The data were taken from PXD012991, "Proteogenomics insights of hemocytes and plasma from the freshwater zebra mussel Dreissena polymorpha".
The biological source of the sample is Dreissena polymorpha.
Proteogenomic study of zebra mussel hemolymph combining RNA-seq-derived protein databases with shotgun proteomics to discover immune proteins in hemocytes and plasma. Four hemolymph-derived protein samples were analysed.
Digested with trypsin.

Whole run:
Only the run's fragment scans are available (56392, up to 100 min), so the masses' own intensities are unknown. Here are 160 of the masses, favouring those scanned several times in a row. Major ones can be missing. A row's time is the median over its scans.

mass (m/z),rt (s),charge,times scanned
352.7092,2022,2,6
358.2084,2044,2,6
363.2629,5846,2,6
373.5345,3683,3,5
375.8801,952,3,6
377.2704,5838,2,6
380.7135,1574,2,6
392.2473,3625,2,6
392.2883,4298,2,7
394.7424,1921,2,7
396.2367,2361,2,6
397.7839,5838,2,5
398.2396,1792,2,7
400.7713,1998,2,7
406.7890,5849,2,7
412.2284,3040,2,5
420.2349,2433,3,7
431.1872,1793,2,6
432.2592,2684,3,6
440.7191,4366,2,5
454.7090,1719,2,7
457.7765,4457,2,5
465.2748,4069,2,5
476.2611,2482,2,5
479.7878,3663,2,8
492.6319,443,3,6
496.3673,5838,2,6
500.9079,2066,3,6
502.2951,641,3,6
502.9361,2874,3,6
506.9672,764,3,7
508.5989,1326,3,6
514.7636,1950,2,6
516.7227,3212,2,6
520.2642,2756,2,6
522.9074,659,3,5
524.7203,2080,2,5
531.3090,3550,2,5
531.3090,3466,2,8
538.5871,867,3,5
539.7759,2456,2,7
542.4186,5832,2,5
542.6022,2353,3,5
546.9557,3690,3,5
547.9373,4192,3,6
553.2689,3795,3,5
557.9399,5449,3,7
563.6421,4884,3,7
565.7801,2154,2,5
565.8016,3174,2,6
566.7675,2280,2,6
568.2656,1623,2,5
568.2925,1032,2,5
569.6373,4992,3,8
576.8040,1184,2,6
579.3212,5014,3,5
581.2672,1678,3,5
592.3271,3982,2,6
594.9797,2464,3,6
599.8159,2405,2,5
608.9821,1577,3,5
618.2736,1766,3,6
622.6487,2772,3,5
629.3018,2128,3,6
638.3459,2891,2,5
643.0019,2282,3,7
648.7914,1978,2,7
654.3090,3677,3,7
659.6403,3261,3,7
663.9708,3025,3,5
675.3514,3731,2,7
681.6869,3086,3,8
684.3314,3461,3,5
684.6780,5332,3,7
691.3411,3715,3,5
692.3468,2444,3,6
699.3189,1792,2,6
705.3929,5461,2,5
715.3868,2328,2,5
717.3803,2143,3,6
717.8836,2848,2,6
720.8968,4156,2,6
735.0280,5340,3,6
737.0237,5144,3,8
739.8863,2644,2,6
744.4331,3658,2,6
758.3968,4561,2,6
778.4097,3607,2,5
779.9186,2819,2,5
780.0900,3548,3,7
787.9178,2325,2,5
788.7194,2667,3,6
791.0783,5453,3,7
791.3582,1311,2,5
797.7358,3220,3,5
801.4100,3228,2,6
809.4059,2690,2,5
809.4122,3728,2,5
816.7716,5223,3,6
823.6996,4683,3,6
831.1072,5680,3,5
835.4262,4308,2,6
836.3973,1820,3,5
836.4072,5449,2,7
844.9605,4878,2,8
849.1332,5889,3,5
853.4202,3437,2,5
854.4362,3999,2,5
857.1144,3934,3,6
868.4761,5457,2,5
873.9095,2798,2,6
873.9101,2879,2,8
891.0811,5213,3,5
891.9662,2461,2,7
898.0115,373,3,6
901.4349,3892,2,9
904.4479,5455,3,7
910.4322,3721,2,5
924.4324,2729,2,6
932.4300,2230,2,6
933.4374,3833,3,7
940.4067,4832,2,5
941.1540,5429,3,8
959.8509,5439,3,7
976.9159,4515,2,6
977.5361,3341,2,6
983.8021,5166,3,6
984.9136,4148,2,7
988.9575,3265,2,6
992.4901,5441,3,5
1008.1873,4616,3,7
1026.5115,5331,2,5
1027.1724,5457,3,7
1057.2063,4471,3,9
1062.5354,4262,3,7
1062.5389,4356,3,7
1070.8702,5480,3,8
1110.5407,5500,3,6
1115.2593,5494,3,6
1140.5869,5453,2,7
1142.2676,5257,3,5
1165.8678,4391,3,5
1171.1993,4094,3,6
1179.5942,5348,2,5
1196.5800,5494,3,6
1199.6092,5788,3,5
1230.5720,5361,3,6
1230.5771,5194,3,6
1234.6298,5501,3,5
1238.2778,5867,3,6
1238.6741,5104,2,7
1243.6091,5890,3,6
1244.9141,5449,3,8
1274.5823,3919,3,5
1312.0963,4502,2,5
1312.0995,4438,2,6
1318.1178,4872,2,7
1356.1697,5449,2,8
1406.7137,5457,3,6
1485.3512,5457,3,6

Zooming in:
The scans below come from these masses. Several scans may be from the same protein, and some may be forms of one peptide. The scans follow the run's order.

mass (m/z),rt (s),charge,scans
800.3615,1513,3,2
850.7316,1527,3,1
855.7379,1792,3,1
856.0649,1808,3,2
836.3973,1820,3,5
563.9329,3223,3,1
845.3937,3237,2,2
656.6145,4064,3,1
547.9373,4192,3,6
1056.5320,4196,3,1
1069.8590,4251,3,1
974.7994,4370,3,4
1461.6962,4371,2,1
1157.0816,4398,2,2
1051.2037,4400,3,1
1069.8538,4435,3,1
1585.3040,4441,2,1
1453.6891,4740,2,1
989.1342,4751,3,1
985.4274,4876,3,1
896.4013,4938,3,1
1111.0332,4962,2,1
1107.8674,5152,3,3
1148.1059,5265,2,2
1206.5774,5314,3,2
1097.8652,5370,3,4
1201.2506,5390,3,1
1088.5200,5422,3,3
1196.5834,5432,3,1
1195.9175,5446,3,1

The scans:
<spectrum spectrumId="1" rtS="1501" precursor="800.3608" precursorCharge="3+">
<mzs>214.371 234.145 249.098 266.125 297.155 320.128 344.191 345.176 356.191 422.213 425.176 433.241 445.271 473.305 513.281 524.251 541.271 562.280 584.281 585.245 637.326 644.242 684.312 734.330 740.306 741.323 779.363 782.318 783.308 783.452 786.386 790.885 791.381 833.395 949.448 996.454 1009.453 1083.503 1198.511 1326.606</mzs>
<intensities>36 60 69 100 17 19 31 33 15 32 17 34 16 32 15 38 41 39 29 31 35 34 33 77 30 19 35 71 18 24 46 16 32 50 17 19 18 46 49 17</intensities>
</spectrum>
ID: HQGVM[Dioxidation]VGM[Oxidation]GQKDSYVGDEAQSK
Confidence: 90%
From: Actin (DPMN_090958, A0A9D4QYS5)
Explained peaks: b2 at 266.13, y7 at 734.33, b2-17 at 249.10, y2 at 234.15, y8 at 833.40, y11 at 1198.51, y10 at 1083.50, y5 at 562.28, y4 at 433.24, y3-17 at 345.18, b6 at 684.31, b4 at 422.21, b5 at 585.25, y3-18 at 344.19, internal GVM[Dioxidation] at 320.13, y9 at 996.45, b7 at 741.32, b10-64 at 1009.45, y12 at 1326.61

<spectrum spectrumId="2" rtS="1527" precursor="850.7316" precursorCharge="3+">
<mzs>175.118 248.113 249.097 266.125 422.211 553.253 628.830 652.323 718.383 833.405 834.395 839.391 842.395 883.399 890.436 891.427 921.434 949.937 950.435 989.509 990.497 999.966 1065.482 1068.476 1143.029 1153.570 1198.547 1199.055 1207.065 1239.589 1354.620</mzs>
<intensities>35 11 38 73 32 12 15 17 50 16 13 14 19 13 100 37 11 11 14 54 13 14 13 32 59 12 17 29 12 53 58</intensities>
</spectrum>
ID: unassigned

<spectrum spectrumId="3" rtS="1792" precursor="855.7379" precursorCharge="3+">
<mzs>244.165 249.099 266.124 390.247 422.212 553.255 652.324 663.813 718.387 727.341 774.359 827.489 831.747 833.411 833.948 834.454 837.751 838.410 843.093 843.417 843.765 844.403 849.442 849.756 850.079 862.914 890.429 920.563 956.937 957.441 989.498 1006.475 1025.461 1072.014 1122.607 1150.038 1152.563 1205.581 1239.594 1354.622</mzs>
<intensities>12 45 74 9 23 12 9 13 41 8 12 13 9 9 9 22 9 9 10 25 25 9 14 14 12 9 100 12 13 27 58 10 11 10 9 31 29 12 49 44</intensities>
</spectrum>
ID: HQGVMVGMGLKDC[Carbamidomethyl]YVGDEAQSKR
Confidence: 90%
From: a variant or close relative of Actin (DPMN_090958, A0A9D4QYS5)
Explained peaks: y8 at 890.43, b2 at 266.12, y9 at 989.50, b2-17 at 249.10, y6 at 718.39, y10 at 1152.56, y17(2+) at 957.44, b4 at 422.21, b5 at 553.26, y22-18(2+) at 1205.58, b6 at 652.32, y7 at 833.41, y3 at 390.25

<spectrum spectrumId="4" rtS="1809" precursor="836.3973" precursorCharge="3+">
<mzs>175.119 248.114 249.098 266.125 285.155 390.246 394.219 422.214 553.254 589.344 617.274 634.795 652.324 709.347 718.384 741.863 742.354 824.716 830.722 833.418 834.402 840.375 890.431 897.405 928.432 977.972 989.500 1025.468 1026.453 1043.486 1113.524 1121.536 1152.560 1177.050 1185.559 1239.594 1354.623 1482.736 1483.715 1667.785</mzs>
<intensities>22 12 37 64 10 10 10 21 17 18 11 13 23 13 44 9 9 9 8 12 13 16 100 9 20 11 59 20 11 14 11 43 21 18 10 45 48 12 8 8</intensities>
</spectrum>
ID: HQGVMVGMGQKDSYVGDEAQSKR
Confidence: 99%
From: Actin (DPMN_090958, A0A9D4QYS5)
Explained peaks: y8 at 890.43, b2 at 266.13, y9 at 989.50, y12 at 1354.62, y11 at 1239.59, y6 at 718.38, y21(2+) at 1121.54, b2-17 at 249.10, b6 at 652.32, y1 at 175.12, b4 at 422.21, y10 at 1152.56, y17(2+) at 928.43, b10 at 1025.47, y5 at 589.34, y22-17(2+) at 1177.05, b5 at 553.25, y19(2+) at 1043.49, b7 at 709.35, b12(2+) at 634.80, y15(2+) at 834.40, b2-18 at 248.11, y7 at 833.42, y18(2+) at 977.97, y3 at 390.25, a4 at 394.22, internal QGV at 285.16, y22(2+) at 1185.56, b9 at 897.41, y13(2+) at 741.86, y15 at 1667.79, p-17(3+) at 830.72

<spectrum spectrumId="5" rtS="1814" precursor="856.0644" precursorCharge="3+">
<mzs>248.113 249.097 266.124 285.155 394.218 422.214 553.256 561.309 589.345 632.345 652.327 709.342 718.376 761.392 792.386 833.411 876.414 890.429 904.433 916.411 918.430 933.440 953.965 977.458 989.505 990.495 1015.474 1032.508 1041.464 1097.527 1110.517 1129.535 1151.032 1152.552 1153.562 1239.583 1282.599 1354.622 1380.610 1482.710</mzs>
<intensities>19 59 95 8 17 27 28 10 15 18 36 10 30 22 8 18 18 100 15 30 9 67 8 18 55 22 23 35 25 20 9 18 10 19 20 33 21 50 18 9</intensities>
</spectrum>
Relative to scan 4, this peptide measures about 59.00 Da heavier. Shared peaks include scan 4's b2, b4, b5, b6 and b7. Shifted by that mass, divided by the ion's charge: scan 4's y21(2+) to 1151.03.
ID: HQGVMVGM[Oxidation]GQKDSYVGDEAQSK[Carbamyl]R
Confidence: 60%
Close rivals: HQGVMVGM[Oxidation]GQK[Carbamyl]DSYVGDEAQSKR 25%
These differ only in where the modification sits.
From: Actin (DPMN_090958, A0A9D4QYS5)
Explained peaks for the leading candidate: b2 at 266.12, y8 at 933.44, b2-17 at 249.10, b6 at 652.33, y9 at 1032.51, y8-17 at 916.41, b5 at 553.26, b4 at 422.21, b10 at 1041.46, y9-17 at 1015.47, y6 at 761.39, y11 at 1282.60, b2-18 at 248.11, y5 at 632.35, y7 at 876.41, y12-17 at 1380.61, b10-64 at 977.46, a4 at 394.22, b7 at 709.34, y4 at 561.31, y21(2+) at 1151.03, b8-64 at 792.39, internal QGV at 285.16

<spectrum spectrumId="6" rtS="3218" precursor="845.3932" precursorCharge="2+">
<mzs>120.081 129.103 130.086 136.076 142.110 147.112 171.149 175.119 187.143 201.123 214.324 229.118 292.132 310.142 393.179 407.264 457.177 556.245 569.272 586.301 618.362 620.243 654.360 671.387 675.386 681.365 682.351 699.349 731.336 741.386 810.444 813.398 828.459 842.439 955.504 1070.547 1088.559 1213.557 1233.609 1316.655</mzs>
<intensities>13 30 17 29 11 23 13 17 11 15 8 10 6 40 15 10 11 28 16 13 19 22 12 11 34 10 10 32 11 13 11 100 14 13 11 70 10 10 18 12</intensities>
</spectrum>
ID: LDLAGRDLTDYM[Oxidation]M[Dioxidation]K
Confidence: 90%
From: Actin (DPMN_090958, A0A9D4QYS5)
Explained peaks: p-64(2+) at 813.40, b10 at 1070.55, y2 at 310.14, y1-18 at 129.10, imm Y at 136.08, y4-64 at 556.25, y1 at 147.11, y4 at 620.24, b11 at 1233.61, y1-17 at 130.09, y3-64 at 393.18, a2 at 201.12, b7 at 741.39, y12(2+) at 731.34, y3 at 457.18, b2 at 229.12, y2-18 at 292.13

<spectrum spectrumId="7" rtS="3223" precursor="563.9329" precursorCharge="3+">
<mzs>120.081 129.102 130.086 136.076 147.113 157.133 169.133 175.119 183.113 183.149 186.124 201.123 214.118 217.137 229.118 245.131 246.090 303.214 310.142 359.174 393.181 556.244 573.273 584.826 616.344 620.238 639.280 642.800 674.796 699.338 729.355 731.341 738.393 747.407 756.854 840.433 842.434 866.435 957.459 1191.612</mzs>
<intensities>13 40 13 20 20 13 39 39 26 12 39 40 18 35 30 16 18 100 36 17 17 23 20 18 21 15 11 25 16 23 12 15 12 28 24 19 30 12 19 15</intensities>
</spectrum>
ID: LDLAGRDLTDYM[Oxidation]M[Dioxidation]K
Confidence: 40%
From: Actin (DPMN_090958, A0A9D4QYS5), if the peptide is right
Explained peaks: a2 at 201.12, y1-18 at 129.10, y2 at 310.14, b2 at 229.12, y11-64(2+) at 642.80, y4-64 at 556.24, y12-64(2+) at 699.34, imm Y at 136.08, y1 at 147.11, y3-64 at 393.18, y11(2+) at 674.80, y4 at 620.24, y12(2+) at 731.34, y1-17 at 130.09, y10(2+) at 639.28

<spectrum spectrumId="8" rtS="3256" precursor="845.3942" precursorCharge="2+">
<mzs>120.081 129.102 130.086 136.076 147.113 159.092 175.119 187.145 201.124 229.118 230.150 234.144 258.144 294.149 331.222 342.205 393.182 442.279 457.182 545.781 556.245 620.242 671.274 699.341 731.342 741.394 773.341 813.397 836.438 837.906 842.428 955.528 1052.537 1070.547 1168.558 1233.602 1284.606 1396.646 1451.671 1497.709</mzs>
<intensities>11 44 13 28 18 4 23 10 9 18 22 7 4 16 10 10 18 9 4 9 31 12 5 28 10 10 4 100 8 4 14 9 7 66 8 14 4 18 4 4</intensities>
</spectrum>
Same precursor as scan 6. A modification may sit on another residue here, which would move the fragments between the two sites. Recurring here: scan 6's b2, b7, b10, b11, y1, y3, y4 and y12(2+).
ID: LDLAGRDLTDYM[Dioxidation]M[Oxidation]K
Confidence: 90%
From: Actin (DPMN_090958, A0A9D4QYS5)
Explained peaks: p-64(2+) at 813.40, b10 at 1070.55, y1-18 at 129.10, y4-64 at 556.25, imm Y at 136.08, y12-64(2+) at 699.34, y2-64 at 230.15, b2 at 229.12, y1 at 147.11, y3-64 at 393.18, b12 at 1396.65, y2 at 294.15, b11 at 1233.60, y1-17 at 130.09, y4 at 620.24, b7 at 741.39, y12(2+) at 731.34, b3 at 342.21, a2 at 201.12, b9 at 955.53, b10-18 at 1052.54, y5-64 at 671.27, y3 at 457.18

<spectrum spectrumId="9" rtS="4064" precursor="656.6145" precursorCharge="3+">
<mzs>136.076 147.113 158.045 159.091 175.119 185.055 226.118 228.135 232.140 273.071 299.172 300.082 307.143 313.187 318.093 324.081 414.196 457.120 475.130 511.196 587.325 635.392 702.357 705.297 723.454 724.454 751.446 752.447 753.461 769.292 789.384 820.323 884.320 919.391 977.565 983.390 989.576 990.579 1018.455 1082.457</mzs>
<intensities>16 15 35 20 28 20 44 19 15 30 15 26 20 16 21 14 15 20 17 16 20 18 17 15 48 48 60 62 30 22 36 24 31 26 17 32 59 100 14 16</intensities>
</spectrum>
ID: [Acetyl]-DDSDVQALVVDNGSGM[Oxidation]C[Carbamidomethyl]K
Confidence: 99%
From: Actin (DPMN_090958, A0A9D4QYS5)
Explained peaks: b1 at 158.05, y9 at 983.39, y8 at 884.32, b2 at 273.07, internal DSD-18 at 300.08, y9-64 at 919.39, y8-64 at 820.32, y7 at 769.29, internal DSD at 318.09, b4-18 at 457.12, y2 at 307.14, b4 at 475.13, y10 at 1082.46, y4 at 511.20, internal QAL at 313.19, y1 at 147.11, internal DVQA at 414.20, internal VQA at 299.17, y7-64 at 705.30, y10-64 at 1018.46

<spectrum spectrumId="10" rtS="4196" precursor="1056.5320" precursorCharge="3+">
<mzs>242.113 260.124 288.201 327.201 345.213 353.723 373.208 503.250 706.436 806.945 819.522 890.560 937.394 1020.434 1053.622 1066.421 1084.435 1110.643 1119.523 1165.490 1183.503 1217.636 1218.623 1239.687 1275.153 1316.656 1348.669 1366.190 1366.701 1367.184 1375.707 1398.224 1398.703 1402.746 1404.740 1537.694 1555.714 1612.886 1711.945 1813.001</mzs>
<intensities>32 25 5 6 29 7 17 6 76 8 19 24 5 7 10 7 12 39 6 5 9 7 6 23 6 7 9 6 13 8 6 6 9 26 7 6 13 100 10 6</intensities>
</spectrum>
ID: TTGIVM[Oxidation]DSGDGVS[Dehydrated]HTVPIYEGYALPHAILR
Confidence: 30%
Close rivals: TTGIVM[Oxidation]DS[Dehydrated]GDGVSHTVPIYEGYALPHAILR 30%; TTGIVM[Oxidation]DSGD[Dehydrated]GVSHTVPIYEGYALPHAILR 30%
These differ only in where the modification sits.
From: Actin (DPMN_090958, A0A9D4QYS5)
Explained peaks for the leading candidate: y14 at 1612.89, y6 at 706.44, y10 at 1110.64, b3-18 at 242.11, y6-17(2+) at 345.21, y12 at 1402.75, b3 at 260.12, y8 at 890.56, y11 at 1239.69, y7 at 819.52, b4 at 373.21, b16 at 1555.71, y9 at 1053.62, y15 at 1711.95, y25(2+) at 1348.67, y14(2+) at 806.95, y23(2+) at 1217.64, y25-64(2+) at 1316.66, y6(2+) at 353.72, y24(2+) at 1275.15, internal PIYE at 503.25, y16 at 1813.00, b16-18 at 1537.69, y2 at 288.20

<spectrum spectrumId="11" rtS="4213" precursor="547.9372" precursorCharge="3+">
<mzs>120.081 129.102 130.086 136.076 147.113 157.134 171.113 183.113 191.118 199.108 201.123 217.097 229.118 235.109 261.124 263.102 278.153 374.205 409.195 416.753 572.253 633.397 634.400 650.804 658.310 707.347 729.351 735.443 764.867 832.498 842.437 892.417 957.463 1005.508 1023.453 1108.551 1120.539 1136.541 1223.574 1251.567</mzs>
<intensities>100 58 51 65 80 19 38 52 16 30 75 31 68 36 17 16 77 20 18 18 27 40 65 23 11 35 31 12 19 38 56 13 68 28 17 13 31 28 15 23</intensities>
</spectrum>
Against scan 6, this peptide measures about 47.98 Da lighter. Shared peaks include that scan's b2 and y1. Moved by the same mass, divided by the ion's charge: scan 6's y3 to 409.20, y4 to 572.25, y12(2+) to 707.35.
ID: LDLAGRDLTDYMMK
Confidence: 98%
From: Actin (DPMN_090958, A0A9D4QYS5)
Explained peaks: y1 at 147.11, y2 at 278.15, a2 at 201.12, b2 at 229.12, imm Y at 136.08, y1-18 at 129.10, y1-17 at 130.09, y12(2+) at 707.35, y4 at 572.25, y11(2+) at 650.80, y13(2+) at 764.87, y3 at 409.20, y2-17 at 261.12

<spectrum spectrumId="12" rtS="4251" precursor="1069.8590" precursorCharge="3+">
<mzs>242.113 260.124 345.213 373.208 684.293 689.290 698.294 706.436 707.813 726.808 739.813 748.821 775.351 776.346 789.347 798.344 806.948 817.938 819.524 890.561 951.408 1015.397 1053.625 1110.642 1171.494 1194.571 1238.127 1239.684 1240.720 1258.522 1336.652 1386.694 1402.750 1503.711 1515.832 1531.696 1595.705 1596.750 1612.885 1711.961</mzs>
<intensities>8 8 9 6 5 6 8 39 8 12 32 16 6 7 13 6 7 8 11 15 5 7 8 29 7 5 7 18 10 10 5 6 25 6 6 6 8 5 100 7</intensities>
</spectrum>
ID: TTGIVM[Oxidation]DSGDGVSHTVPIYEGYALPHAILR with a sodium ion in place of a proton (+21.982 Da) (unlocalised)
Confidence: 90%
From: Actin (DPMN_090958, A0A9D4QYS5)
Explained peaks: y14 at 1612.89, y6 at 706.44, b15-18(2+) at 739.81, y10 at 1110.64, y12 at 1402.75, y11 at 1239.68, b15(2+) at 748.82, y8 at 890.56, b16-18(2+) at 789.35, y7 at 819.52, b13 at 1258.52, y6-17(2+) at 345.21, b3-18 at 242.11, b16 at 1595.71, y9 at 1053.63, b3 at 260.12, b14(2+) at 698.29, y14(2+) at 806.95, y15 at 1711.96, b10 at 1015.40, b12 at 1171.49, y13 at 1515.83, b14-18(2+) at 689.29, b4 at 373.21, b16-64 at 1531.70, b10-64 at 951.41

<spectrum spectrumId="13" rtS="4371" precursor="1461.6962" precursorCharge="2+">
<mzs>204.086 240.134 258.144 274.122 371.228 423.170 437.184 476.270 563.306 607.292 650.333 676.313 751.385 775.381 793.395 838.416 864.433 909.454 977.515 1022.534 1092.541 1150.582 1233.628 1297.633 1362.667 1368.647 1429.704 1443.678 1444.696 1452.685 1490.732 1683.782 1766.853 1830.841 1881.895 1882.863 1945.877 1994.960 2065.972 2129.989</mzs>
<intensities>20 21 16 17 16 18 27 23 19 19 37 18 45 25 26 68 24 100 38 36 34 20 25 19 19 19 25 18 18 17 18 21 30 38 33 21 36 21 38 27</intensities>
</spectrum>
ID: EKLC[Carbamidomethyl]YVALDFEQEM[Oxidation]QIASTSSSLEK
Confidence: 99%
From: Actin (DPMN_090958, A0A9D4QYS5)
Explained peaks: y9 at 909.45, y8 at 838.42, y7 at 751.39, y16 at 1830.84, b8 at 977.52, y6 at 650.33, y17 at 1945.88, y10 at 1022.53, b9 at 1092.54, y16-64 at 1766.85, internal LC[Carbamidomethyl]Y at 437.18, y19 at 2129.99, b6 at 793.40, y12-64 at 1233.63, b6-18 at 775.38, b7 at 864.43, y4 at 476.27, y18-64 at 1994.96, b2-18 at 240.13, y15 at 1683.78, b15-18 at 1882.86, y11 at 1150.58, b11 at 1368.65, y13-64 at 1362.67, y12 at 1297.63, y5 at 563.31, b5-18 at 676.31, y14-64 at 1490.73, internal C[Carbamidomethyl]YV at 423.17, internal LC[Carbamidomethyl] at 274.12, p-18(2+) at 1452.69, b3 at 371.23, b2 at 258.14

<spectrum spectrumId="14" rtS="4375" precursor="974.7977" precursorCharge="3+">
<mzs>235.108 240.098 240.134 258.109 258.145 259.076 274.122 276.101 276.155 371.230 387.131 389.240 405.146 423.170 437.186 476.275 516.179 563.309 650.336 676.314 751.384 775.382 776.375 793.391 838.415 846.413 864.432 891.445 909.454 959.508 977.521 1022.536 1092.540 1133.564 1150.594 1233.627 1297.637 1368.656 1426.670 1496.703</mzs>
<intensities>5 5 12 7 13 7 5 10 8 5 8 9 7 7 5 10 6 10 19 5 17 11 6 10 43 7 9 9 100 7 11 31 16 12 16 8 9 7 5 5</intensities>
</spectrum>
Same neutral mass as scan 13, at another charge and at about the same time. Recurring here: scan 13's y5, y6, y7, y8, y9, y10, y11 and y12.
ID: EKLC[Carbamidomethyl]YVALDFEQEM[Oxidation]QIASTSSSLEK
Confidence: 99%
From: Actin (DPMN_090958, A0A9D4QYS5)
Explained peaks: y9 at 909.45, y8 at 838.42, y10 at 1022.54, y6 at 650.34, y7 at 751.38, y11 at 1150.59, b9 at 1092.54, b2 at 258.15, b2-18 at 240.13, y11-17 at 1133.56, b6-18 at 775.38, b8 at 977.52, y5 at 563.31, y4 at 476.28, b6 at 793.39, internal M[Oxidation]Q at 276.10, y9-18 at 891.45, b7 at 864.43, y12 at 1297.64, y3 at 389.24, y12-64 at 1233.63, internal QEM[Oxidation]-18 at 387.13, y2 at 276.16, internal EQ at 258.11, b11 at 1368.66, b8-18 at 959.51, b7-18 at 846.41, internal C[Carbamidomethyl]YV at 423.17, internal QEM[Oxidation] at 405.15, b6-17 at 776.38, b3 at 371.23, b5-18 at 676.31, internal LC[Carbamidomethyl] at 274.12, internal LC[Carbamidomethyl]Y at 437.19, y13 at 1426.67, internal EQ-18 at 240.10, b12 at 1496.70

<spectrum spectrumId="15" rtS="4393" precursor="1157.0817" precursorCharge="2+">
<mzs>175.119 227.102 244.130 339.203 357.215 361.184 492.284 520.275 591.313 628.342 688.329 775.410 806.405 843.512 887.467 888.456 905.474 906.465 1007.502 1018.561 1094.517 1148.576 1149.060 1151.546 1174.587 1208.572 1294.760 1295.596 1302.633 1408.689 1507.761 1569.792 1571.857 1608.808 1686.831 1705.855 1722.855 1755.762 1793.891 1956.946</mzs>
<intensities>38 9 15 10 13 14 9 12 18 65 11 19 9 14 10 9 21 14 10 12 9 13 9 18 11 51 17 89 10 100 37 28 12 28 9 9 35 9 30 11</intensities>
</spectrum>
ID: KDLYANTVLSGGSTMFPGIADR
Confidence: 99%
From: a variant or close relative of Actin (DPMN_090958, A0A9D4QYS5)
Explained peaks: y14 at 1408.69, y13 at 1295.60, y6 at 628.34, y12 at 1208.57, y1 at 175.12, y15 at 1507.76, y17 at 1722.86, y18 at 1793.89, y16 at 1608.81, b8 at 905.47, y7 at 775.41, b5 at 591.31, y11 at 1151.55, b2 at 244.13, y3 at 361.18, p-17(2+) at 1148.58, b3 at 357.22, b9 at 1018.56, b4 at 520.28, y19 at 1956.95, b6-17 at 688.33, b8-18 at 887.47, y9 at 1007.50, b3-18 at 339.20, b2-17 at 227.10, y10 at 1094.52, b7 at 806.41, a4 at 492.28, b8-17 at 888.46

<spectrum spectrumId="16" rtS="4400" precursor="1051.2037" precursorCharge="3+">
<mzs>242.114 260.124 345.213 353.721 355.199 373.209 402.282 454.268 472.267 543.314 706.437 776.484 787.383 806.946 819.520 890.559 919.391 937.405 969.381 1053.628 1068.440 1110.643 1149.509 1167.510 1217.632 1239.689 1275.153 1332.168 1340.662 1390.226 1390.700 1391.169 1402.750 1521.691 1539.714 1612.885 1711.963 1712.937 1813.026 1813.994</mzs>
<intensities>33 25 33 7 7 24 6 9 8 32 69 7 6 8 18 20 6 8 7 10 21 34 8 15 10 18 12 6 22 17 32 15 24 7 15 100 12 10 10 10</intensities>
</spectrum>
ID: TTGIVMDSGDGVS[Dehydrated]HTVPIYEGYALPHAILR
Confidence: 30%
Close rivals: TTGIVMDSGD[Dehydrated]GVSHTVPIYEGYALPHAILR 30%; TTGIVMDS[Dehydrated]GDGVSHTVPIYEGYALPHAILR 30%
These differ only in where the modification sits.
From: Actin (DPMN_090958, A0A9D4QYS5)
Explained peaks for the leading candidate: y14 at 1612.89, y6 at 706.44, y10 at 1110.64, b3-18 at 242.11, a4 at 345.21, b3 at 260.12, y12 at 1402.75, b4 at 373.21, y8 at 890.56, y11 at 1239.69, y7 at 819.52, b16 at 1539.71, y24(2+) at 1275.15, y15 at 1711.96, y9 at 1053.63, y23(2+) at 1217.63, b5-18 at 454.27, y14(2+) at 806.95, y6(2+) at 353.72, b4-18 at 355.20, b16-18 at 1521.69

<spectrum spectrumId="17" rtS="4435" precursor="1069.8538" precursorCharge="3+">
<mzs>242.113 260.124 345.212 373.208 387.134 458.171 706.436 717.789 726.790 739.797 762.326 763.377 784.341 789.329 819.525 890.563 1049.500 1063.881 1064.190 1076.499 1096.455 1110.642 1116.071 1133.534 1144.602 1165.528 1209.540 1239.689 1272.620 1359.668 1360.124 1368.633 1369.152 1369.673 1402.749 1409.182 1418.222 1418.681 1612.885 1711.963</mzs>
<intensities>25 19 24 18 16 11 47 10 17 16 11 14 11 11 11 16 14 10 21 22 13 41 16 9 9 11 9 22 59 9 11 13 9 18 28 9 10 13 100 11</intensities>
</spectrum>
ID: not identified

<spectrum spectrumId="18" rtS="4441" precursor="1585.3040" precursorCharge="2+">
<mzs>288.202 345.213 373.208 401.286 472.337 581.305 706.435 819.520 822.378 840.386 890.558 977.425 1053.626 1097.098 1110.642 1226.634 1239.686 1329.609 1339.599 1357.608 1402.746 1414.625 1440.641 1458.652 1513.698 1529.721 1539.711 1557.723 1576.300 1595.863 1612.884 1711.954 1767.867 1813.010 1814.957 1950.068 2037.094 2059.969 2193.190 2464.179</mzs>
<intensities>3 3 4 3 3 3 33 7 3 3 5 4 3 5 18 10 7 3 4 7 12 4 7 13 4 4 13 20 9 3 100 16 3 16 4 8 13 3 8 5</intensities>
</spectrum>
Against scan 12, this peptide measures about 37.96 Da lighter. Recurring here: that scan's y7, y8, y9, y10, y11, y12, y14 and y15. Moved by the same mass: that scan's b10 to 977.43, b16 to 1557.72.
ID: TTGIVMDSGDGVSHTVPIYEGYALPHAILR
Confidence: 99%
From: Actin (DPMN_090958, A0A9D4QYS5)
Explained peaks: y14 at 1612.88, y6 at 706.44, b16 at 1557.72, y10 at 1110.64, y15 at 1711.95, y16 at 1813.01, b15 at 1458.65, y18 at 2037.09, b16-18 at 1539.71, y12 at 1402.75, y23(2+) at 1226.63, p-18(2+) at 1576.30, y17 at 1950.07, y20 at 2193.19, y11 at 1239.69, b14 at 1357.61, y7 at 819.52, b15-18 at 1440.64, y8 at 890.56, y20(2+) at 1097.10, b24 at 2464.18, b14-18 at 1339.60, b10 at 977.43, b4 at 373.21, a16 at 1529.72, b18 at 1767.87, b20 at 2059.97, y14-17 at 1595.86, y3 at 401.29, a4 at 345.21, y2 at 288.20, y9 at 1053.63, a14 at 1329.61

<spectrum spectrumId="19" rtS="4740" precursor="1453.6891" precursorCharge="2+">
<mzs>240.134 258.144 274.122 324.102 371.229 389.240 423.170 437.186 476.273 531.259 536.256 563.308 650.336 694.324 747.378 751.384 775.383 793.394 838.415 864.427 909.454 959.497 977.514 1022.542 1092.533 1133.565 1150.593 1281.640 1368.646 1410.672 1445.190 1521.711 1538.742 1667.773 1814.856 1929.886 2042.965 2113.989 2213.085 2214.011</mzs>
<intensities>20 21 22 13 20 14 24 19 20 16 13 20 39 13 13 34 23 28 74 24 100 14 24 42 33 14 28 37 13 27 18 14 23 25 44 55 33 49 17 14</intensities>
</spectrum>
Relative to scan 14, the neutral mass is about 16.01 Da lighter. The peaks in common include scan 14's y4, y5, y6, y7, y8, y9, y10 and y11. Shifted by that mass: scan 14's y12 to 1281.64, y13 to 1410.67.
ID: EKLC[Carbamidomethyl]YVALDFEQEMQIASTSSSLEK
Confidence: 99%
From: Actin (DPMN_090958, A0A9D4QYS5)
Explained peaks: y9 at 909.45, y8 at 838.42, y17 at 1929.89, y19 at 2113.99, y16 at 1814.86, y10 at 1022.54, y6 at 650.34, y12 at 1281.64, y7 at 751.38, y18 at 2042.97, b9 at 1092.53, b6 at 793.39, y11 at 1150.59, y13 at 1410.67, y15 at 1667.77, internal C[Carbamidomethyl]YV at 423.17, b8 at 977.51, b7 at 864.43, y14 at 1538.74, b6-18 at 775.38, internal LC[Carbamidomethyl] at 274.12, b2 at 258.14, b2-18 at 240.13, b3 at 371.23, y4 at 476.27, y5 at 563.31, internal LC[Carbamidomethyl]Y at 437.19, p-17(2+) at 1445.19, y20 at 2213.09, b4 at 531.26, b8-18 at 959.50, y3 at 389.24, y11-17 at 1133.57, y14-17 at 1521.71, internal LC[Carbamidomethyl]YV at 536.26, internal C[Carbamidomethyl]Y at 324.10, b5 at 694.32, b11 at 1368.65

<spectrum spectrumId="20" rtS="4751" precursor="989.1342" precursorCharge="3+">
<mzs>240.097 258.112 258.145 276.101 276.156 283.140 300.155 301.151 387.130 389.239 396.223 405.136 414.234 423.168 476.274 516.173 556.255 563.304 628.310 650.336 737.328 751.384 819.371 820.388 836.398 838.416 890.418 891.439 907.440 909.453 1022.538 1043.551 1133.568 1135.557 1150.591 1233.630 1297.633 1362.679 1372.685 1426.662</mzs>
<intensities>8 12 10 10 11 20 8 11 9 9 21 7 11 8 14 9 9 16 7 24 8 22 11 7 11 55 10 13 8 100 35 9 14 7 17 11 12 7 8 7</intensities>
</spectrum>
Relative to scan 13, the neutral mass is about 43.00 Da heavier. Shared peaks include scan 13's y5, y6, y7, y8, y9, y10, y11 and y12. Shifted by that mass: that scan's b2 to 301.15, b3 to 414.23, b6 to 836.40, b7 to 907.44.
ID: EK[Carbamyl]LC[Carbamidomethyl]YVALDFEQEM[Oxidation]QIASTSSSLEK
Confidence: 90%
From: Actin (DPMN_090958, A0A9D4QYS5)
Explained peaks: y9 at 909.45, y8 at 838.42, y10 at 1022.54, y6 at 650.34, y7 at 751.38, b3-18 at 396.22, b2-18 at 283.14, y11 at 1150.59, y5 at 563.30, y4 at 476.27, y11-17 at 1133.57, y9-18 at 891.44, y12 at 1297.63, b6-17 at 819.37, b2 at 301.15, y12-64 at 1233.63, y2 at 276.16, b6 at 836.40, b3 at 414.23, y2-18 at 258.15, internal M[Oxidation]Q at 276.10, b4-18 at 556.26, y3 at 389.24, b7 at 907.44, internal ALD at 300.16, internal C[Carbamidomethyl]YV at 423.17, b5 at 737.33, y13 at 1426.66, y13-64 at 1362.68

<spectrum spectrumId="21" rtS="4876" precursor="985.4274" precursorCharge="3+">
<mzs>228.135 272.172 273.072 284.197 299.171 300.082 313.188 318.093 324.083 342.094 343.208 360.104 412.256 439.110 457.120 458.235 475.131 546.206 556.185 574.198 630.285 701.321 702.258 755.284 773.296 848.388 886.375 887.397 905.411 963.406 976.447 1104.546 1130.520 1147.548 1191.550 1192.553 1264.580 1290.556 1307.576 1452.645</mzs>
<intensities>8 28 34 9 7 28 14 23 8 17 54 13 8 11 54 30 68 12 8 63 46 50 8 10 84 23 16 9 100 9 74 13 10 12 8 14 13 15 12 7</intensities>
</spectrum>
ID: C[Carbamidomethyl]DEDVAALVIDNGSGMC[Carbamidomethyl]K[Carbamyl]AGFAGDDAPR
Confidence: 40%
From: a variant or close relative of Actin (DPMN_090958, A0A9D4QYS5), if the peptide is right
Explained peaks: y9 at 905.41, y10 at 976.45, y3 at 343.21, y7 at 701.32, y6 at 630.29, y4 at 458.24, y2 at 272.17, y8 at 848.39, internal DED-18 at 342.09, y12-17 at 1290.56, internal DED at 360.10, y12 at 1307.58, y11 at 1147.55, y11-17 at 1130.52, internal ALV at 284.20, y9-18 at 887.40

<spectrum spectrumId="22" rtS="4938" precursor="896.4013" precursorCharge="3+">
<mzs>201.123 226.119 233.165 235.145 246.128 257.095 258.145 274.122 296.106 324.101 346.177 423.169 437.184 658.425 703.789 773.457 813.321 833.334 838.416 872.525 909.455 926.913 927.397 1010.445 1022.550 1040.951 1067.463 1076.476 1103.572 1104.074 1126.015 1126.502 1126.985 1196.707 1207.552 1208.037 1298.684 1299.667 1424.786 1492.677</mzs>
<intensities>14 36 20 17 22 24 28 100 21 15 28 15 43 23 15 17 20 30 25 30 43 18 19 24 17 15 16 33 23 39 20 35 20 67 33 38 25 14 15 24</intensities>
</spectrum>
ID: LC[Carbamidomethyl]YVALDFEQEMQIASTSSSLEK with a calcium ion in place of two protons (+37.947 Da); the site is not settled
Confidence: 40%
From: Actin (DPMN_090958, A0A9D4QYS5), if the peptide is right
Explained peaks: b2 at 274.12, y9 at 909.46, b3 at 437.18, y19(2+) at 1076.48, y21(2+) at 1207.55, y2-18 at 258.15, y8 at 838.42, a2 at 246.13, y20(2+) at 1126.02, y16(2+) at 926.91, y10 at 1022.55, y19-18(2+) at 1067.46, internal C[Carbamidomethyl]YV at 423.17, y18(2+) at 1040.95

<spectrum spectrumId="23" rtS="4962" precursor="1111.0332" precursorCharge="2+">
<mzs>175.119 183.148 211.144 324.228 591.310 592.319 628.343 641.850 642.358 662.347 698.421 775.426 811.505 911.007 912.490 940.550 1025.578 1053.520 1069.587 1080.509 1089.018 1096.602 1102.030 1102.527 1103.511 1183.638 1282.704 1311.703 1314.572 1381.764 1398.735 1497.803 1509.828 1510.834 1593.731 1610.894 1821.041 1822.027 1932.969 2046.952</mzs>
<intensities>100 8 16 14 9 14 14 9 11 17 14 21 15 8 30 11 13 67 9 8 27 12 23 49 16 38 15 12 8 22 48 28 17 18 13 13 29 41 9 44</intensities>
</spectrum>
ID: no confident match

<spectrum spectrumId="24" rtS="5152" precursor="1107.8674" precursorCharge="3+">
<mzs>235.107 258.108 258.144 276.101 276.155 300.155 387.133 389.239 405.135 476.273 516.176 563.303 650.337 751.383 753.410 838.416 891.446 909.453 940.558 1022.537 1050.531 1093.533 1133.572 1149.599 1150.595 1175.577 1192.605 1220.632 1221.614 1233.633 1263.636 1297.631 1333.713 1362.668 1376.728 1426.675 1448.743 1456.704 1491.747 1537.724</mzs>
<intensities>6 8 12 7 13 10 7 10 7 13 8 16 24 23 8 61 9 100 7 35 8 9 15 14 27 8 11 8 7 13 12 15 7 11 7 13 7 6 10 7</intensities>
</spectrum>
ID: DIK[Carbamyl]EKLC[Carbamidomethyl]YVALDFEQEM[Oxidation]QIASTSSSLEK
Confidence: 50%
Close rivals: DIKEK[Carbamyl]LC[Carbamidomethyl]YVALDFEQEM[Oxidation]QIASTSSSLEK 40%
These differ only in where the modification sits.
From: Actin (DPMN_090958, A0A9D4QYS5)
Explained peaks for the leading candidate: y9 at 909.45, y8 at 838.42, y10 at 1022.54, y11 at 1150.60, y6 at 650.34, y7 at 751.38, y5 at 563.30, y12 at 1297.63, y11-17 at 1133.57, y4 at 476.27, y12-64 at 1233.63, y2 at 276.16, y13 at 1426.68, b10 at 1263.64, y2-18 at 258.14, y13-64 at 1362.67, b9 at 1192.61, internal ALD at 300.16, y3 at 389.24, b12 at 1491.75, y9-18 at 891.45, b8 at 1093.53, b6-17 at 753.41, internal EQ at 258.11, b9-17 at 1175.58, internal M[Oxidation]Q at 276.10, b11 at 1376.73

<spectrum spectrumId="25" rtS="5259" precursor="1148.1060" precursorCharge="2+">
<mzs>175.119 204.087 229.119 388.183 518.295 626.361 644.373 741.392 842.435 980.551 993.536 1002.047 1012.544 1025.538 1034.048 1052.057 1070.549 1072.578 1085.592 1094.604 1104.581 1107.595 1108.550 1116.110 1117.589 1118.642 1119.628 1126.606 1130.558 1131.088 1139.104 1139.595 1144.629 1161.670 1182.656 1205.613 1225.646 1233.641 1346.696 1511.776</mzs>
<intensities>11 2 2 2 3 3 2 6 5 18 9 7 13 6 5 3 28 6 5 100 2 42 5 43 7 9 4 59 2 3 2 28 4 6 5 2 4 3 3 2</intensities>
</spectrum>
ID: LDLAGRDLTDYLM[Oxidation]K[Carbamyl]ILTER
Confidence: 40%
From: a variant or close relative of Actin (DPMN_090958, A0A9D4QYS5), if the peptide is right
Explained peaks: p-64(2+) at 1116.11, b10 at 1070.55, p-17(2+) at 1139.60, y1 at 175.12, y17-64(2+) at 1002.05, b7 at 741.39, y17-17(2+) at 1025.54, y9-64 at 1161.67, y17(2+) at 1034.05, y9 at 1225.65, y4 at 518.30, b6 at 626.36, b12 at 1346.70, b18-18(2+) at 1052.06, y3-17 at 388.18, b2 at 229.12, p-18(2+) at 1139.10

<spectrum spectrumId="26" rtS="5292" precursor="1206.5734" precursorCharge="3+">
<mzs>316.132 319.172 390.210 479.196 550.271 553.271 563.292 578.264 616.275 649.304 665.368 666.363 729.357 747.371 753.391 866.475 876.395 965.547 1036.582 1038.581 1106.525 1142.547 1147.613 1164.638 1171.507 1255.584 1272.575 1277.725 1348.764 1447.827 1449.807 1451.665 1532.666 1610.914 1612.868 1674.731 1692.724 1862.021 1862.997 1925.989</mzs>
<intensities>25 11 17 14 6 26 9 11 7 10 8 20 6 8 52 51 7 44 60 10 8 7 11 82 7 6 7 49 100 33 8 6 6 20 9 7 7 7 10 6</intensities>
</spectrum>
ID: EKM[Oxidation]TQIM[Dioxidation]FETFNC[Carbamidomethyl]PAMYVAIQAVLSLYASGR
Confidence: 75%
Close rivals: EKM[Dioxidation]TQIMFETFNC[Carbamidomethyl]PAM[Oxidation]YVAIQAVLSLYASGR 5%; EKMTQIM[Dioxidation]FETFNC[Carbamidomethyl]PAM[Oxidation]YVAIQAVLSLYASGR 5%
These differ only in where the modification sits.
From: Actin (DPMN_090958, A0A9D4QYS5)
Explained peaks for the leading candidate: y13 at 1348.76, y11 at 1164.64, y10 at 1036.58, y7 at 753.39, y8 at 866.48, y12 at 1277.73, y9 at 965.55, y14 at 1447.83, y5 at 553.27, y6 at 666.36, y4 at 390.21, y11-17 at 1147.61, y3 at 319.17, b6 at 747.37, b5-18 at 616.28, b6-18 at 729.36

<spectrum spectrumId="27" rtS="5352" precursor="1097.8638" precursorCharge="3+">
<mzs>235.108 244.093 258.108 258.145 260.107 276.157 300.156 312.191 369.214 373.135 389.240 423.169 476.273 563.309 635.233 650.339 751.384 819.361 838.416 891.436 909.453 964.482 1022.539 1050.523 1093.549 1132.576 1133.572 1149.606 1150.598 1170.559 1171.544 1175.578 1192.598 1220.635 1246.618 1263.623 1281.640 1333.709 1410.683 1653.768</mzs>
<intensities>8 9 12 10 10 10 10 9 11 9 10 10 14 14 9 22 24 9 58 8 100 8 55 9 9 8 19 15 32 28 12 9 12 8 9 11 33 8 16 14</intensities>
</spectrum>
ID: unknown

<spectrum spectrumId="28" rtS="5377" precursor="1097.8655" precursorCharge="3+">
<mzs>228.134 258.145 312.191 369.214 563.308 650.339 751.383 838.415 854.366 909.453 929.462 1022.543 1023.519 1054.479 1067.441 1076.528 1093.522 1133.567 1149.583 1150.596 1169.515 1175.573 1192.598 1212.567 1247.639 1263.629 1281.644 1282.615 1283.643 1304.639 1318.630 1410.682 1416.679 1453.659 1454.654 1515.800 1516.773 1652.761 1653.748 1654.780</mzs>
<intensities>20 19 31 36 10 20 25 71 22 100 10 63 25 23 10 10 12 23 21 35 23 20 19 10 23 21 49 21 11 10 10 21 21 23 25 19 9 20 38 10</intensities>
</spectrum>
ID: DIKEK[Carbamyl]LC[Carbamidomethyl]YVALDFDQEMQIASTSSSLEK
Confidence: 20%
Close rivals: DIK[Carbamyl]EKLC[Carbamidomethyl]YVALDFDQEMQIASTSSSLEK 20%
These differ only in where the modification sits.
From: a variant or close relative of Actin (DPMN_090958, A0A9D4QYS5), if the peptide is right
Explained peaks for the leading candidate: y9 at 909.45, y8 at 838.42, y10 at 1022.54, y12 at 1281.64, y15 at 1653.75, y11 at 1150.60, y7 at 751.38, y11-17 at 1133.57, y13 at 1410.68, b10 at 1263.63, b9-17 at 1175.57, y6 at 650.34, y2-18 at 258.15, b9 at 1192.60, b8 at 1093.52, b8-17 at 1076.53, y5 at 563.31

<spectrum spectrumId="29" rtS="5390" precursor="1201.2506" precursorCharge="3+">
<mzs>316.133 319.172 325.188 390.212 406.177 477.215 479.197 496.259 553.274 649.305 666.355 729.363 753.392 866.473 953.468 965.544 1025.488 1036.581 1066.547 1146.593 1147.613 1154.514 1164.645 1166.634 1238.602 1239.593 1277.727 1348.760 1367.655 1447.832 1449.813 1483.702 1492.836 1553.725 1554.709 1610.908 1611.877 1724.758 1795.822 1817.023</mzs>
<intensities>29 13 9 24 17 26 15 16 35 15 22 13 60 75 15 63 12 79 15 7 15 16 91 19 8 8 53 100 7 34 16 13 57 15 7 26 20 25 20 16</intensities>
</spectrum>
ID: EKM[Oxidation]TQIMFETFNC[Carbamidomethyl]PAM[Oxidation]YVAIQAVLSLYASGR
Confidence: 90%
Close rivals: EKMTQIM[Oxidation]FETFNC[Carbamidomethyl]PAM[Oxidation]YVAIQAVLSLYASGR 5%
These differ only in where the modification sits.
From: Actin (DPMN_090958, A0A9D4QYS5)
Explained peaks for the leading candidate: y13 at 1348.76, y11 at 1164.65, y10 at 1036.58, y8 at 866.47, y9 at 965.54, y7 at 753.39, y12 at 1277.73, y5 at 553.27, y14 at 1447.83, internal PAM[Oxidation] at 316.13, y15 at 1610.91, y4 at 390.21, y6 at 666.36, b9 at 1154.51, y11-17 at 1147.61, internal PAM[Oxidation]YVA at 649.31, internal PAM[Oxidation]Y at 479.20, y3 at 319.17, b6-18 at 729.36, b8 at 1025.49

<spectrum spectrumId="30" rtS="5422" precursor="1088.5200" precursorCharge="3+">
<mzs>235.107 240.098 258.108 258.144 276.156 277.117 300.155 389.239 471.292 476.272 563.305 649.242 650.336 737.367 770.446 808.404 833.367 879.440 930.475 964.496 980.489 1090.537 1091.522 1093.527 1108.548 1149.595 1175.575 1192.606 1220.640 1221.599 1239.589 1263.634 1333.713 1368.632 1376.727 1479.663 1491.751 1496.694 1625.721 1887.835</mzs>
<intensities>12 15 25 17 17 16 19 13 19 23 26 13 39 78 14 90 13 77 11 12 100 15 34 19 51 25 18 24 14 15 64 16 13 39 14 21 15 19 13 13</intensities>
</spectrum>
ID: DIKEK[Carbamyl]LC[Carbamidomethyl]YVALDFEQEMQTAASSSSLEK
Confidence: 55%
Close rivals: DIK[Carbamyl]EKLC[Carbamidomethyl]YVALDFEQEMQTAASSSSLEK 35%
These differ only in where the modification sits.
From: a variant or close relative of Actin (DPMN_090958, A0A9D4QYS5)
Explained peaks for the leading candidate: y10 at 980.49, y8 at 808.40, y7 at 737.37, y9 at 879.44, y12 at 1239.59, y11 at 1108.55, y6 at 650.34, y13 at 1368.63, y11-17 at 1091.52, y5 at 563.31, internal EQ at 258.11, b9 at 1192.61, y4 at 476.27, y14-17 at 1479.66, y14 at 1496.69, b8 at 1093.53, internal ALD at 300.16, b9-17 at 1175.58, y2-18 at 258.14, y2 at 276.16, b10 at 1263.63, internal FE at 277.12, internal EQ-18 at 240.10, b12 at 1491.75, y11-18 at 1090.54, b6 at 770.45, b11 at 1376.73, y3 at 389.24, y15 at 1625.72, y17 at 1887.84, b7 at 930.48

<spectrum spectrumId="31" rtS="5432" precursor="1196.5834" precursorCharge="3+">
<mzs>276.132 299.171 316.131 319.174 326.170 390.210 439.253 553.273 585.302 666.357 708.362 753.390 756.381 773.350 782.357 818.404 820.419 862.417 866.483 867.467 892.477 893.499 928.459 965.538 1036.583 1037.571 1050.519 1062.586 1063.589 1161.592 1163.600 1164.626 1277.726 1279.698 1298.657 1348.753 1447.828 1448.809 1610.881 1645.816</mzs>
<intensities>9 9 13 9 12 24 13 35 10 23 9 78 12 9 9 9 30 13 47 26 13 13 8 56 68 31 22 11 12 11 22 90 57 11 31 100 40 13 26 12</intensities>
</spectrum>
ID: EKMTQIMFETFNC[Carbamidomethyl]PAM[Oxidation]YVAIQAVLSLYASGR picked at isotope +2
Confidence: 70%
Close rivals: EKMTQIM[Oxidation]FETFNC[Carbamidomethyl]PAMYVAIQAVLSLYASGR picked at isotope +2 10%; EKM[Oxidation]TQIMFETFNC[Carbamidomethyl]PAMYVAIQAVLSLYASGR picked at isotope +2 5%
These differ only in where the modification sits.
From: Actin (DPMN_090958, A0A9D4QYS5)
Explained peaks for the leading candidate: y13 at 1348.75, y11 at 1164.63, y7 at 753.39, y10 at 1036.58, y12 at 1277.73, y9 at 965.54, y8 at 866.48, y14 at 1447.83, y5 at 553.27, y15 at 1610.88, y4 at 390.21, y6 at 666.36, b7 at 862.42, internal PAM[Oxidation] at 316.13, y3 at 319.17, internal QAV at 299.17

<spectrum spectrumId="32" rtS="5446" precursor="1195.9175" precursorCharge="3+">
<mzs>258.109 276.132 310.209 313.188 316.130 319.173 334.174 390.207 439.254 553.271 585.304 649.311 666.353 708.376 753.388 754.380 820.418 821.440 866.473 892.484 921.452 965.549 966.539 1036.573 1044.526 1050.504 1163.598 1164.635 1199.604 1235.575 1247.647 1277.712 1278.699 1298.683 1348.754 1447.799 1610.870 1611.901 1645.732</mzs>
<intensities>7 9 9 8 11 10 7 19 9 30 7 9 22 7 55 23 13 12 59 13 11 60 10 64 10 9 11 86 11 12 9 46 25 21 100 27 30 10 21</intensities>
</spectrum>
ID: EKMTQIM[Oxidation]FETFNC[Carbamidomethyl]PAMYVAIQAVLSLYASGR
Confidence: 40%
Close rivals: EKM[Oxidation]TQIMFETFNC[Carbamidomethyl]PAMYVAIQAVLSLYASGR 30%; EKMTQIMFETFNC[Carbamidomethyl]PAM[Oxidation]YVAIQAVLSLYASGR 20%
These differ only in where the modification sits.
From: Actin (DPMN_090958, A0A9D4QYS5)
Explained peaks for the leading candidate: y13 at 1348.75, y11 at 1164.64, y10 at 1036.57, y9 at 965.55, y8 at 866.47, y7 at 753.39, y12 at 1277.71, y5 at 553.27, y15 at 1610.87, y14 at 1447.80, y6 at 666.35, y4 at 390.21, y3 at 319.17, internal AIQ at 313.19, internal YVA at 334.17

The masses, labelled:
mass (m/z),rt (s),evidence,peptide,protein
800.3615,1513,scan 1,HQGVM[Dioxidation]VGM[Oxidation]GQKDSYVGDEAQSK,Actin (A0A9D4QYS5)
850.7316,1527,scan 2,no label,-
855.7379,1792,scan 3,HQGVMVGMGLKDC[Carbamidomethyl]YVGDEAQSKR,a variant or close relative of Actin (A0A9D4QYS5)
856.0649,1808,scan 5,HQGVMVGM[Oxidation]GQKDSYVGDEAQSK[Carbamyl]R (site uncertain),Actin (A0A9D4QYS5)
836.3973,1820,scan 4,HQGVMVGMGQKDSYVGDEAQSKR,Actin (A0A9D4QYS5)
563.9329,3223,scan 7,LDLAGRDLTDYM[Oxidation]M[Dioxidation]K (only a guess),"Actin (A0A9D4QYS5), if the peptide is right"
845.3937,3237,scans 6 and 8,LDLAGRDLTDYM[Dioxidation]M[Oxidation]K,Actin (A0A9D4QYS5)
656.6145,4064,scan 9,[Acetyl]-DDSDVQALVVDNGSGM[Oxidation]C[Carbamidomethyl]K,Actin (A0A9D4QYS5)
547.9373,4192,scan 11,LDLAGRDLTDYMMK,Actin (A0A9D4QYS5)
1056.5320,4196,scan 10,TTGIVM[Oxidation]DSGDGVS[Dehydrated]HTVPIYEGYALPHAILR (site uncertain),Actin (A0A9D4QYS5)
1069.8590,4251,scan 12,"TTGIVM[Oxidation]DSGDGVSHTVPIYEGYALPHAILR plus a sodium ion in place of a proton (+21.982 Da), site not determined",Actin (A0A9D4QYS5)
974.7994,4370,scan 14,EKLC[Carbamidomethyl]YVALDFEQEM[Oxidation]QIASTSSSLEK,Actin (A0A9D4QYS5)
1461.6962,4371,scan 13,EKLC[Carbamidomethyl]YVALDFEQEM[Oxidation]QIASTSSSLEK,Actin (A0A9D4QYS5)
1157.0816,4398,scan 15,KDLYANTVLSGGSTMFPGIADR,a variant or close relative of Actin (A0A9D4QYS5)
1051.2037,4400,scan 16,TTGIVMDSGDGVS[Dehydrated]HTVPIYEGYALPHAILR (site uncertain),Actin (A0A9D4QYS5)
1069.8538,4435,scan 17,no label,-
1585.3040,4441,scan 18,TTGIVMDSGDGVSHTVPIYEGYALPHAILR,Actin (A0A9D4QYS5)
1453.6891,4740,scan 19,EKLC[Carbamidomethyl]YVALDFEQEMQIASTSSSLEK,Actin (A0A9D4QYS5)
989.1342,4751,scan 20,EK[Carbamyl]LC[Carbamidomethyl]YVALDFEQEM[Oxidation]QIASTSSSLEK,Actin (A0A9D4QYS5)
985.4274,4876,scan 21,C[Carbamidomethyl]DEDVAALVIDNGSGMC[Carbamidomethyl]K[Carbamyl]AGFAGDDAPR (only a guess),"a variant or close relative of Actin (A0A9D4QYS5), if the peptide is right"
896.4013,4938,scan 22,"LC[Carbamidomethyl]YVALDFEQEMQIASTSSSLEK, carrying a calcium ion in place of two protons (+37.947 Da) at an undetermined site (only a guess)","Actin (A0A9D4QYS5), if the peptide is right"
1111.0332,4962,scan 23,no label,-
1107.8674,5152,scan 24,DIK[Carbamyl]EKLC[Carbamidomethyl]YVALDFEQEM[Oxidation]QIASTSSSLEK (site uncertain),Actin (A0A9D4QYS5)
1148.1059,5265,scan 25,LDLAGRDLTDYLM[Oxidation]K[Carbamyl]ILTER (only a guess),"a variant or close relative of Actin (A0A9D4QYS5), if the peptide is right"
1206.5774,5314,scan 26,EKM[Oxidation]TQIM[Dioxidation]FETFNC[Carbamidomethyl]PAMYVAIQAVLSLYASGR (site uncertain),Actin (A0A9D4QYS5)
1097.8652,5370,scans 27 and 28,DIKEK[Carbamyl]LC[Carbamidomethyl]YVALDFDQEMQIASTSSSLEK (only a guess),"a variant or close relative of Actin (A0A9D4QYS5), if the peptide is right"
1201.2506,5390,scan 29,EKM[Oxidation]TQIMFETFNC[Carbamidomethyl]PAM[Oxidation]YVAIQAVLSLYASGR (site uncertain),Actin (A0A9D4QYS5)
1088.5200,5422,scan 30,DIKEK[Carbamyl]LC[Carbamidomethyl]YVALDFEQEMQTAASSSSLEK (site uncertain),a variant or close relative of Actin (A0A9D4QYS5)
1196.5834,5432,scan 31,EKMTQIMFETFNC[Carbamidomethyl]PAM[Oxidation]YVAIQAVLSLYASGR picked at isotope +2 (site uncertain),Actin (A0A9D4QYS5)
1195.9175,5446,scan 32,EKMTQIM[Oxidation]FETFNC[Carbamidomethyl]PAMYVAIQAVLSLYASGR (site uncertain),Actin (A0A9D4QYS5)

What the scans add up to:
- Scans 1, 3, 4, 5, 6, 8, 9, 10, 11, 12, 13, 14, 15, 16, 18, 19, 20, 24, 26, 29, 30, 31 and 32: 11 peptides of Actin (DPMN_090958, A0A9D4QYS5) or of its close relatives. Scans 7, 21, 22, 25 and 28 may belong here too.